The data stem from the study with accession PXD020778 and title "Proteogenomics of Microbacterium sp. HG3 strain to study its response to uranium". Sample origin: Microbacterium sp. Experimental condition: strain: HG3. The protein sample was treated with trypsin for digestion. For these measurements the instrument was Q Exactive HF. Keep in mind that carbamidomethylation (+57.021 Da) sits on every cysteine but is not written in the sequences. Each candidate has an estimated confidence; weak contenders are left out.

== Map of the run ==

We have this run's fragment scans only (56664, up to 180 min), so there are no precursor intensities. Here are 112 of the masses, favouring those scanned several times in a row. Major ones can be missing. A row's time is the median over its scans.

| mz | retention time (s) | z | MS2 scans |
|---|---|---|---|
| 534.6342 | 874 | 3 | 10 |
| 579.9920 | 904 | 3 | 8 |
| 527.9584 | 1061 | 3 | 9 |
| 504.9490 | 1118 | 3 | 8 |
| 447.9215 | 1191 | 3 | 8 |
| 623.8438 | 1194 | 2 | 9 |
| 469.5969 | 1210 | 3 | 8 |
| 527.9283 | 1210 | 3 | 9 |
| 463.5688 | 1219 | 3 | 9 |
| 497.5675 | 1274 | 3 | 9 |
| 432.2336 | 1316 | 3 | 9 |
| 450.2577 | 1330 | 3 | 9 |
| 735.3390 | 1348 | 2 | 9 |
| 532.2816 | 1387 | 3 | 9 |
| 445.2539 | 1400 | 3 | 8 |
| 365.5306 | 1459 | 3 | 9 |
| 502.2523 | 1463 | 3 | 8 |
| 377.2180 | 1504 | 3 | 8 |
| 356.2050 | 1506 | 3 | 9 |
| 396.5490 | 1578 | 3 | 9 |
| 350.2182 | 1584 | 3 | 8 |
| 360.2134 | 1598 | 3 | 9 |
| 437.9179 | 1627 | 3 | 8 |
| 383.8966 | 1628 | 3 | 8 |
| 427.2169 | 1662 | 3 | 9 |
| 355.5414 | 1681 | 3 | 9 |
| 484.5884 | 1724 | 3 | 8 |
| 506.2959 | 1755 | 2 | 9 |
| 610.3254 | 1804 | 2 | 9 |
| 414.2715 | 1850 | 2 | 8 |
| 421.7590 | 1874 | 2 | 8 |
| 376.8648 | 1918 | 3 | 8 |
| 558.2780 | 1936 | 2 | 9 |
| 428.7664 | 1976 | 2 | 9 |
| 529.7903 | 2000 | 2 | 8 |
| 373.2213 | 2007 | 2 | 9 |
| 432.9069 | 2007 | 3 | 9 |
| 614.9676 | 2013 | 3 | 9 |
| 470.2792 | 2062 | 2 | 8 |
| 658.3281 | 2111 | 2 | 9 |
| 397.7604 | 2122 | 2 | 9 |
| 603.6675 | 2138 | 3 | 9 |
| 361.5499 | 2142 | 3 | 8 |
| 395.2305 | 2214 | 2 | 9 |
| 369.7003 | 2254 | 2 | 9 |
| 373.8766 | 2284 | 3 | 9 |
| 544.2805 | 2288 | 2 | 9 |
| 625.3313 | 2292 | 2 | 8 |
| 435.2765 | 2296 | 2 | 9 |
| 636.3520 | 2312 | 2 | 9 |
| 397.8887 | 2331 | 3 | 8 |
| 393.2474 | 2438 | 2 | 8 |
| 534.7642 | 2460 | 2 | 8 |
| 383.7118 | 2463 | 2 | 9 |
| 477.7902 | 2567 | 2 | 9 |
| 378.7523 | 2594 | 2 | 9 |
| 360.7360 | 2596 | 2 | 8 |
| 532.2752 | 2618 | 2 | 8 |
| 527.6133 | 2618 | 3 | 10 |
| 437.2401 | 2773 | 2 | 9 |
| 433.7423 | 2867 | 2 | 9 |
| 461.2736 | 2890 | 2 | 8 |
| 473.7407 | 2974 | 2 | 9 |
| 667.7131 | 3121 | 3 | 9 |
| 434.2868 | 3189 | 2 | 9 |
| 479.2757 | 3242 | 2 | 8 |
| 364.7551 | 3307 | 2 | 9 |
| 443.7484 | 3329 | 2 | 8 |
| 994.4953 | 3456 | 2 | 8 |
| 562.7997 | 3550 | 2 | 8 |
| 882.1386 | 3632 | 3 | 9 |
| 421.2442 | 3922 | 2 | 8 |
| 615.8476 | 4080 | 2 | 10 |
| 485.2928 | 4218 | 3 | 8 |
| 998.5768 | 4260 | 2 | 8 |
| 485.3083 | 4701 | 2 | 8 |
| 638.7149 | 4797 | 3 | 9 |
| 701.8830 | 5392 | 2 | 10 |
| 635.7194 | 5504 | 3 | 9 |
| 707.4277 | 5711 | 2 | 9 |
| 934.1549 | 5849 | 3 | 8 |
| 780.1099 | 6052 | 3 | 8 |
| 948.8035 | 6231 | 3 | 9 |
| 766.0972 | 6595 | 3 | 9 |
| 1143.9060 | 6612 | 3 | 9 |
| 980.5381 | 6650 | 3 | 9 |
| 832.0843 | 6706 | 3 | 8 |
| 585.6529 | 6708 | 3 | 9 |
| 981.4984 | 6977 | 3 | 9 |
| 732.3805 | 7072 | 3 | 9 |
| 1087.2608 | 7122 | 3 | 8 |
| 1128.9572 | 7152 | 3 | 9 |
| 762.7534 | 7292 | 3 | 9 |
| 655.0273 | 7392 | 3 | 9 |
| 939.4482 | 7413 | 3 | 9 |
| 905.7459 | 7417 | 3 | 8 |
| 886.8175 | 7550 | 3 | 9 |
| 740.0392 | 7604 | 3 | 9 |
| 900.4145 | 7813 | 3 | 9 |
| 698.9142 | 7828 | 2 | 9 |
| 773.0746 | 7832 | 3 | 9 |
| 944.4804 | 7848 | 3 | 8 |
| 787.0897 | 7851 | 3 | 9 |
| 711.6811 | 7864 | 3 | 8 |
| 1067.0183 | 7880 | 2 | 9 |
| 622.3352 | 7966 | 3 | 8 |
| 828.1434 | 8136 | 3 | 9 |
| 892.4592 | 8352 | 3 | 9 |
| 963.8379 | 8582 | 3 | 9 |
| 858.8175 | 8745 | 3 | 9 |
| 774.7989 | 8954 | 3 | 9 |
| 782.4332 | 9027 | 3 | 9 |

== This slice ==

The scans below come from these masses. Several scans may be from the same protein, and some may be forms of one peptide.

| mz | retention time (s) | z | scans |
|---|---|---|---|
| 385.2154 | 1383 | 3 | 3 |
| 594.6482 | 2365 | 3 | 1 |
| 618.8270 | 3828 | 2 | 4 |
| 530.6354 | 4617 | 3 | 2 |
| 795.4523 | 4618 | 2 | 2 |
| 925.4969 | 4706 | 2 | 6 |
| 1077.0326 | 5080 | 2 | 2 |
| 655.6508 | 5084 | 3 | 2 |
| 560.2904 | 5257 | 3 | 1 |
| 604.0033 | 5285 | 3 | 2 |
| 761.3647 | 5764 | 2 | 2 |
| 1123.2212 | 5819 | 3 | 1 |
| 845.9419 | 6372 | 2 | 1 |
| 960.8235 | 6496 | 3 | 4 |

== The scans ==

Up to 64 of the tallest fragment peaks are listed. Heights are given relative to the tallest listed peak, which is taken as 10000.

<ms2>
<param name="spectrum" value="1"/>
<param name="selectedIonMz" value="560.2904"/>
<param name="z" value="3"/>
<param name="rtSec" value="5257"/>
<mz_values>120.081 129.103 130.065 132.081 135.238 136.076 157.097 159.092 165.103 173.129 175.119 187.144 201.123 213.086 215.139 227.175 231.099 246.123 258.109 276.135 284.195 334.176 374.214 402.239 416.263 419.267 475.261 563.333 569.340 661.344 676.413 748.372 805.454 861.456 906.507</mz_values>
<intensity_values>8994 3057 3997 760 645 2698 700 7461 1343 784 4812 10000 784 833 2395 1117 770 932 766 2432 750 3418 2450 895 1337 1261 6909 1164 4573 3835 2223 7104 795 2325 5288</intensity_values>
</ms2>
Interpretation: FQTAGEALLSWTAQR (prob. 0.99)
Fragment annotation: immonium F = 120.08 | immonium W = 159.09 | internal-LS-CO = 173.13 | y1 = 175.12 | internal-LS = 201.12 | internal-LL = 227.18 | internal-AGE = 258.11 | b2 = 276.14 | y3 = 374.21 | y4 = 475.26 | y5 = 661.34 | y6 = 748.37 | y7 = 861.46
Likely also present: TLTELFGLAR, 2+, precursor 560.82. Ions: b2 = 215.14 | y4 = 416.26 | y5 = 563.33 | y6 = 676.41 | y7 = 805.45 | y8 = 906.51

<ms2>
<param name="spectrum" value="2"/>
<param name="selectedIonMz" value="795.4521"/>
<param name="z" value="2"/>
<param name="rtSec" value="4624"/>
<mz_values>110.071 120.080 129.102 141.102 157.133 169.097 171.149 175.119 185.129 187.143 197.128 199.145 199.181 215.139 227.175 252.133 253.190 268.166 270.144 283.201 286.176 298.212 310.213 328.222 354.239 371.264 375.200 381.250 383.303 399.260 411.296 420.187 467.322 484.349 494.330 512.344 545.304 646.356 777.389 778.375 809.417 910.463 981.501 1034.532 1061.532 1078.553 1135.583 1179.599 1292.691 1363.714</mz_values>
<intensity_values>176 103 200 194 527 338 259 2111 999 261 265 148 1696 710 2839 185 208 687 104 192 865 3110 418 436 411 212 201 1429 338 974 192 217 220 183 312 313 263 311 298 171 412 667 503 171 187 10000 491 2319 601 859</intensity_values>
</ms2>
Interpretation: LLALTPATYTGIAER (prob. 0.99)
Fragment annotation: internal-PA-CO = 141.10 | internal-LA-CO = 157.13 | internal-PA = 169.10 | y1 = 175.12 | internal-LA = 185.13 | internal-LT-CO = 187.14 | internal-LT-H2O = 197.13 | a2 = 199.18 | internal-LT = 215.14 | b2 = 227.18 | internal-TPA-H2O = 252.13 | internal-ALT-H2O = 268.17 | internal-TPA = 270.14 | internal-ALT = 286.18 | b3 = 298.21 | y3 = 375.20 | a4 = 383.30 | internal-LALT = 399.26 | b4 = 411.30 | a5 = 484.35 | b5-H2O = 494.33 | b5 = 512.34 | y5 = 545.30 | y6 = 646.36 | y7 = 809.42 | y8 = 910.46 | y9 = 981.50 | y10-NH3 = 1061.53 | y10 = 1078.55 | y11 = 1179.60 | y12 = 1292.69 | y13 = 1363.71

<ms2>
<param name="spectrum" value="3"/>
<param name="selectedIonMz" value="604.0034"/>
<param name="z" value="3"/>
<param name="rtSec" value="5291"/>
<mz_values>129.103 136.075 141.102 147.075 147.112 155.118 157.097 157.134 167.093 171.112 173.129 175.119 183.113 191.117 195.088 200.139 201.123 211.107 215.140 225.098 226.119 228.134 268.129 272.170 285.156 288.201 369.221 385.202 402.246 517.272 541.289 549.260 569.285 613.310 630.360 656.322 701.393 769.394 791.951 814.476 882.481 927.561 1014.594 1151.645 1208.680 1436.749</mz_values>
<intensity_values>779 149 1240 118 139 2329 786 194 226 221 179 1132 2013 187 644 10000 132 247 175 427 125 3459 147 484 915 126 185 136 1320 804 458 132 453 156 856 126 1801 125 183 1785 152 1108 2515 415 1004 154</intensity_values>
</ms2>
Interpretation: NIGVAFGHSLLALDNLR (prob. 0.99)
Fragment annotation: internal-GV-CO = 129.10 | internal-GV = 157.10 | internal-GH-CO = 167.09 | internal-IG = 171.11 | internal-SL-CO = 173.13 | y1 = 175.12 | internal-SL-H2O = 183.11 | internal-GH = 195.09 | a2 = 200.14 | internal-SL = 201.12 | b2-NH3 = 211.11 | internal-HS = 225.10 | b2 = 228.13 | b3-NH3 = 268.13 | b3 = 285.16 | y2 = 288.20 | y3 = 402.25 | y4 = 517.27 | y5 = 630.36 | y6 = 701.39 | y7 = 814.48 | y8 = 927.56 | y9 = 1014.59 | y10 = 1151.65 | y11 = 1208.68

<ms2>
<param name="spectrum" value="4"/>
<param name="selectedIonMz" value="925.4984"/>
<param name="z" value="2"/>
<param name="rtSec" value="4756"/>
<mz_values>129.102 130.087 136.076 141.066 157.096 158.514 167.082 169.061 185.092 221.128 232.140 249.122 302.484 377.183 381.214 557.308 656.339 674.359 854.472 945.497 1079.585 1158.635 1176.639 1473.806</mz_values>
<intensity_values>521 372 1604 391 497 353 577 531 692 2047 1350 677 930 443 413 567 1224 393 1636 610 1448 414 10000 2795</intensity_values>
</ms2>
Interpretation: TFQPSLPPQPLSPLDGR (prob. 0.90)
Fragment annotation: internal-PS-CO = 157.10 | internal-PS-H2O = 167.08 | internal-PS = 185.09 | a2 = 221.13 | y2 = 232.14 | b2 = 249.12 | b3 = 377.18 | y5 = 557.31 | b6-H2O = 656.34 | b6 = 674.36 | y8 = 854.47 | y10 = 1079.59 | y11-H2O = 1158.64 | y11 = 1176.64 | y14 = 1473.81

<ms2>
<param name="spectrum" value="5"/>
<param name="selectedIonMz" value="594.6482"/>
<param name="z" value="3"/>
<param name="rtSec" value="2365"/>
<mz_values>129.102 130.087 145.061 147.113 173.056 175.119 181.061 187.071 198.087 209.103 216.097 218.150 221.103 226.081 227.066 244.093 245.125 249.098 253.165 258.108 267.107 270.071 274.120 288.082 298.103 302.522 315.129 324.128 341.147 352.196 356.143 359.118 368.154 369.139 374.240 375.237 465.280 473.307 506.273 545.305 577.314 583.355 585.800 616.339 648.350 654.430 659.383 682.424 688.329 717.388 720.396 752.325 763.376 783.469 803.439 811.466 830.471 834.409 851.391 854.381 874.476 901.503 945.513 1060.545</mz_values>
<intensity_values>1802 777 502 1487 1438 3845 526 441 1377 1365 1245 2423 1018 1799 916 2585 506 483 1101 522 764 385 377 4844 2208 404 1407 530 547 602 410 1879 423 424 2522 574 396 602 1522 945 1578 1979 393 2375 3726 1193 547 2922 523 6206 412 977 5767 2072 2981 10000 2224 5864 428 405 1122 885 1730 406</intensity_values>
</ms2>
Interpretation: LRELAVEHADAAMLSR (prob. 0.99)
Fragment annotation: y1 = 175.12 | y2-NH3 = 245.13 | b2-NH3 = 253.17 | internal-ADA = 258.11 | internal-AAM = 274.12 | internal-HAD = 324.13 | y3 = 375.24 | y4 = 506.27 | y5 = 577.31 | b5 = 583.36 | y6 = 648.35 | a6 = 654.43 | b6 = 682.42 | y7 = 763.38 | a7 = 783.47 | b7 = 811.47 | y8 = 834.41
Likely also present: ITHLPTGLVVSM(+15.99)QNEK, 3+, precursor 594.98. Ions: y1 = 147.11 | b3 = 352.20 | b4 = 465.28 | y6 = 752.33 | y7 = 851.39

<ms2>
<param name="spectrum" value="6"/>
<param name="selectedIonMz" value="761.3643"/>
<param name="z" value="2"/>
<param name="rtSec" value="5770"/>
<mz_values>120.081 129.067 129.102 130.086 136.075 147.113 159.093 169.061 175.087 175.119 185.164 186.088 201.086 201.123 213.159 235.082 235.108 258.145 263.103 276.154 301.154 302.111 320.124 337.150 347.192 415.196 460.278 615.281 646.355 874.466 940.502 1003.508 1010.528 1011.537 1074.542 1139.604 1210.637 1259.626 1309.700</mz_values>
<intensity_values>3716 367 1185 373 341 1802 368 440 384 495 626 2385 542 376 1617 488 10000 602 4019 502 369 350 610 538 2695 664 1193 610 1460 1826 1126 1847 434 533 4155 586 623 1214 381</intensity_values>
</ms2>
Interpretation: DFGQAEIDWLAEK (prob. 0.99)
Fragment annotation: immonium F = 120.08 | y1-H2O = 129.10 | y1-NH3 = 130.09 | y1 = 147.11 | immonium W = 159.09 | internal-GQ = 186.09 | internal-AE = 201.09 | a2 = 235.11 | y2-H2O = 258.15 | b2 = 263.10 | y2 = 276.15 | b3-H2O = 302.11 | b3 = 320.12 | y3 = 347.19 | internal-IDW = 415.20 | y4 = 460.28 | y5 = 646.36 | y7 = 874.47 | y8 = 1003.51 | y9 = 1074.54 | y11 = 1259.63

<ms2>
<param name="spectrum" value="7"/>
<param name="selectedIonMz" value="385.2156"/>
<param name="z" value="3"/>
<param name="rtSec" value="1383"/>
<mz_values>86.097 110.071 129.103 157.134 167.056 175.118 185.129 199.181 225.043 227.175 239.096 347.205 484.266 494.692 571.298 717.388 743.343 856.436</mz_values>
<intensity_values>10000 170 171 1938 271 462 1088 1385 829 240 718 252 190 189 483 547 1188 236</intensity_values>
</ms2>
Interpretation: LAIIGDSHATR (prob. 0.99)
Fragment annotation: immonium L/I = 86.10 | immonium H = 110.07 | a2 = 157.13 | y1 = 175.12 | b2 = 185.13 | internal-II-CO = 199.18 | internal-II = 227.18 | y3 = 347.21 | y4 = 484.27 | y5 = 571.30 | y7 = 743.34 | y8 = 856.44

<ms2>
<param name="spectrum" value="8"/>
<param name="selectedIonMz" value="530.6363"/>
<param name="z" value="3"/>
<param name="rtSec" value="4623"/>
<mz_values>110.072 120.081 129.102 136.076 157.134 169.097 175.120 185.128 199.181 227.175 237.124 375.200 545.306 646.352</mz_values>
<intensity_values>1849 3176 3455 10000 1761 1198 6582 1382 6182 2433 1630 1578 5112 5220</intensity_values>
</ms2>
Same neutral mass as scan 2, in a different charge state and at about the same time. Recurring here: that scan's b2, y1, y3, y5 and y6.
Interpretation: LLALTPATYTGIAER (prob. 0.90)
Fragment annotation: immonium Y = 136.08 | internal-LA-CO = 157.13 | internal-PA = 169.10 | y1 = 175.12 | internal-LA = 185.13 | a2 = 199.18 | b2 = 227.18 | y3 = 375.20 | y5 = 545.31 | y6 = 646.35

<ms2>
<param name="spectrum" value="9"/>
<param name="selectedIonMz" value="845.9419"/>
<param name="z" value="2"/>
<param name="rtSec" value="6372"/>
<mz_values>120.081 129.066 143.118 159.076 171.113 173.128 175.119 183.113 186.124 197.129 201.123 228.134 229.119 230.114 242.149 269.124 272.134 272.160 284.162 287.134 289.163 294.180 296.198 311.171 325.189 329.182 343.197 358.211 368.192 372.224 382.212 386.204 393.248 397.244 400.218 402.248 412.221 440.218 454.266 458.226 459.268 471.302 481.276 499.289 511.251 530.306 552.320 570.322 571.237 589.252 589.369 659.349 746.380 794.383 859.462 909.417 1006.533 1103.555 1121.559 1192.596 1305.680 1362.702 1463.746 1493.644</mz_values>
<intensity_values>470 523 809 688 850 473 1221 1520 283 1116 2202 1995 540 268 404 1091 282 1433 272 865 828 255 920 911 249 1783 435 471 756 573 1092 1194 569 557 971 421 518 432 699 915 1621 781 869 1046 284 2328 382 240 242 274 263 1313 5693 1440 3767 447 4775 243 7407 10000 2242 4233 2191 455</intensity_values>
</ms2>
Interpretation: GAVTGLADFLSEAGLNR (prob. 0.99)
Fragment annotation: immonium F = 120.08 | b2 = 129.07 | internal-AV-CO = 143.12 | internal-TG = 159.08 | internal-AV = 171.11 | internal-VT-CO = 173.13 | y1 = 175.12 | internal-VT-H2O = 183.11 | internal-VT = 201.12 | b3 = 228.13 | internal-GLA = 242.15 | y2-NH3 = 272.13 | internal-AVT = 272.16 | y2 = 289.16 | b4-H2O = 311.17 | b4 = 329.18 | internal-TGLA = 343.20 | a5 = 358.21 | b5-H2O = 368.19 | b5 = 386.20 | y3 = 402.25 | y4 = 459.27 | b6-H2O = 481.28 | b6 = 499.29 | y5 = 530.31 | b7-H2O = 552.32 | b7 = 570.32 | y6 = 659.35 | y7 = 746.38 | y8 = 859.46 | y9 = 1006.53 | y10-H2O = 1103.56 | y10 = 1121.56 | y11 = 1192.60 | y12 = 1305.68 | y13 = 1362.70 | y14 = 1463.75

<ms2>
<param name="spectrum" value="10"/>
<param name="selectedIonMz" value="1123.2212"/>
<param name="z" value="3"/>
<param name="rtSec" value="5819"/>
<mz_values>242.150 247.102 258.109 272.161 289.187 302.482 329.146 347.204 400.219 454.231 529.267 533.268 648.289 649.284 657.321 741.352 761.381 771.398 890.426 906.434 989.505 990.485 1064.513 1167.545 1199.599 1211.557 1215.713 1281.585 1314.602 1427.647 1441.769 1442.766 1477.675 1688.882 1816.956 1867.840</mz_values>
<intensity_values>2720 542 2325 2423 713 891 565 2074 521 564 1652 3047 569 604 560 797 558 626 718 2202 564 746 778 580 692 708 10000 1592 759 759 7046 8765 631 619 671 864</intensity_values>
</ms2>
Interpretation: unassigned

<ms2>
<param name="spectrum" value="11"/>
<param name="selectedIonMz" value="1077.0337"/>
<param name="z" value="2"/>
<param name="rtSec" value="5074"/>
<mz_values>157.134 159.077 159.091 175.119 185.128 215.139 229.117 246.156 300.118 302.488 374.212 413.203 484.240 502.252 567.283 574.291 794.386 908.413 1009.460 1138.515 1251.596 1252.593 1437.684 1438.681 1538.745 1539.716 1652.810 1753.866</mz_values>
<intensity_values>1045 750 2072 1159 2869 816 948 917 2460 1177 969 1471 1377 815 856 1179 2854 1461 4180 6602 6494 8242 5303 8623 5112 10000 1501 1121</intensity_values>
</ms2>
Interpretation: LASETLTWLETNGYAEQAR (prob. 0.99)
Fragment annotation: a2 = 157.13 | internal-AS = 159.08 | immonium W = 159.09 | y1 = 175.12 | b2 = 185.13 | internal-TL = 215.14 | y2 = 246.16 | y3 = 374.21 | b5-H2O = 484.24 | b5 = 502.25 | y5 = 574.29 | y7 = 794.39 | y8 = 908.41 | y9 = 1009.46 | y10 = 1138.52 | y11 = 1251.60 | y11 iso1 = 1252.59 | y12 = 1437.68 | y12 iso1 = 1438.68 | y13 = 1538.75

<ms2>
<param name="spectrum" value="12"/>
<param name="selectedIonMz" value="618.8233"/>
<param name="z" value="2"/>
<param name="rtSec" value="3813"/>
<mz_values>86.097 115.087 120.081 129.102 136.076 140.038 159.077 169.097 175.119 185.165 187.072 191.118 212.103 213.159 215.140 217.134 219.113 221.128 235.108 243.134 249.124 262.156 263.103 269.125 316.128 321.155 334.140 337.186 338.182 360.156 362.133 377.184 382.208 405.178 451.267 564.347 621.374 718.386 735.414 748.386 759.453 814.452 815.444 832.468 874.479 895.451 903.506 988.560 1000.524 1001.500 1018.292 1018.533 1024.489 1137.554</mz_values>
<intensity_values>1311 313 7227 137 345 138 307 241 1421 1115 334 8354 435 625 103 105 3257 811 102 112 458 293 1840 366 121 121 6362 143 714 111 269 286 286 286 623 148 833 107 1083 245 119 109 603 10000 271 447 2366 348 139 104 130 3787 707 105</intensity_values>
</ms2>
Interpretation: AFDAPNGLLYR (prob. 0.99)
Fragment annotation: immonium L/I = 86.10 | immonium F = 120.08 | immonium Y = 136.08 | internal-DA-CO = 159.08 | internal-AP = 169.10 | y1 = 175.12 | internal-DA = 187.07 | a2 = 191.12 | internal-PN = 212.10 | b2 = 219.11 | internal-FD-CO = 235.11 | internal-FD = 263.10 | internal-PNG = 269.13 | b3-H2O = 316.13 | y2-NH3 = 321.16 | b3 = 334.14 | y2 = 338.18 | a4 = 377.18 | internal-PNGL = 382.21 | b4 = 405.18 | y3 = 451.27 | y4 = 564.35 | y5 = 621.37 | y6-NH3 = 718.39 | y6 = 735.41 | y7-NH3 = 815.44 | y7 = 832.47 | y8 = 903.51 | y9-H2O = 1000.52 | y9-NH3 = 1001.50 | y9 = 1018.53

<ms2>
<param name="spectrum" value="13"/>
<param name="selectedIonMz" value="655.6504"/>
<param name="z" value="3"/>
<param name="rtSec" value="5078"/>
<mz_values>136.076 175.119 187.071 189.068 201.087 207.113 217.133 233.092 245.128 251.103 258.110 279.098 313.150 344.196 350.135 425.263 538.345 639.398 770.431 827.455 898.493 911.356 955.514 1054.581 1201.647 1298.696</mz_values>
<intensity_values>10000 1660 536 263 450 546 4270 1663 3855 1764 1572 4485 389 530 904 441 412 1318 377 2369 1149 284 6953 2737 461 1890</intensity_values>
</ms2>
Interpretation: YDAEGMPFVGAGMTLHLR (prob. 0.99)
Fragment annotation: immonium Y = 136.08 | y1 = 175.12 | internal-DA = 187.07 | internal-GM = 189.07 | internal-AE = 201.09 | internal-PF-CO = 217.13 | internal-PF = 245.13 | a2 = 251.10 | internal-AEG = 258.11 | b2 = 279.10 | internal-PFV = 344.20 | b3 = 350.14 | y3 = 425.26 | y4 = 538.35 | y5 = 639.40 | y6 = 770.43 | y7 = 827.46 | y8 = 898.49 | b8 = 911.36 | y9 = 955.51 | y10 = 1054.58 | y11 = 1201.65 | y12 = 1298.70

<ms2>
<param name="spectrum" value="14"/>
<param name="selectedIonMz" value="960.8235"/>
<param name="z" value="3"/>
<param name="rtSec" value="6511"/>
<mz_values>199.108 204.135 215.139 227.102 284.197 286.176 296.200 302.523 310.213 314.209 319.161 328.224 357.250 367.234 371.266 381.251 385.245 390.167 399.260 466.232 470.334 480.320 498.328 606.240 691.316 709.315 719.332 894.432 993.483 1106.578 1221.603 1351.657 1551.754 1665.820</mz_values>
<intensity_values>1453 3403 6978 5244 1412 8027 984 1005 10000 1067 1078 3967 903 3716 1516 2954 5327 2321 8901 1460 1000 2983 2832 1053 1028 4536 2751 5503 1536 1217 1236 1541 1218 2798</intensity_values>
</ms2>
Interpretation: LTLAVPEYSELNSIEDLVGKGGEFDGK (prob. 0.90)
Fragment annotation: internal-PE-CO = 199.11 | y2 = 204.14 | b2 = 215.14 | internal-PE = 227.10 | internal-LAV = 284.20 | internal-TLA = 286.18 | b3-H2O = 310.21 | y3 = 319.16 | b3 = 328.22 | a4 = 371.27 | b4-H2O = 381.25 | internal-TLAV = 385.25 | internal-PEY = 390.17 | b4 = 399.26 | y4 = 466.23 | a5 = 470.33 | b5-H2O = 480.32 | b5 = 498.33 | internal-PEYSE = 606.24 | y7 = 709.32 | y9 = 894.43 | y11 = 1106.58 | y12 = 1221.60

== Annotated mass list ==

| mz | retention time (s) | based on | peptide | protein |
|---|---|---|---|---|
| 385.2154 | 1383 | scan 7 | LAIIGDSHATR | - |
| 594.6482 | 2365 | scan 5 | LRELAVEHADAAMLSR | purB |
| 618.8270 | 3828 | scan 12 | AFDAPNGLLYR | DUF1990 domain-containing protein (A0A4Y4B5R6) |
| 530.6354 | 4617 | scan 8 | LLALTPATYTGIAER | purB |
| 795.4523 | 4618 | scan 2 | LLALTPATYTGIAER | purB |
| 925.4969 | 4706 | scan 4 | TFQPSLPPQPLSPLDGR | purB |
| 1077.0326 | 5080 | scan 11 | LASETLTWLETNGYAEQAR | - |
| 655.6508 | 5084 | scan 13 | YDAEGMPFVGAGMTLHLR | DUF1990 domain-containing protein (A0A4Y4B5R6) |
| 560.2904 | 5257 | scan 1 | FQTAGEALLSWTAQR | DUF1990 domain-containing protein (A0A4Y4B5R6) |
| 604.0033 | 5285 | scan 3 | NIGVAFGHSLLALDNLR | purB |
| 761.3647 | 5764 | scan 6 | DFGQAEIDWLAEK | purB |
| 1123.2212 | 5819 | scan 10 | unknown | - |
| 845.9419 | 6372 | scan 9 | GAVTGLADFLSEAGLNR | purB |
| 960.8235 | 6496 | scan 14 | LTLAVPEYSELNSIEDLVGKGGEFDGK | - |

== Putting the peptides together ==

- Scans 1, 12 and 13: 3 peptides of DUF1990 domain-containing protein (MLI01_09270, A0A4Y4B5R6, Microbacterium maritypicum). These scans cover residues 48-62, 102-119 and 178-188 of its 217 residues.
- Scans 2, 3, 4, 5, 6, 8 and 9: 6 peptides of Adenylosuccinate lyase (purB, A0ACD4BAY7, Microbacterium maritypicum). These scans cover residues 2-18, 21-37, 75-87, 155-170, 346-362 and 443-457 of its 460 residues.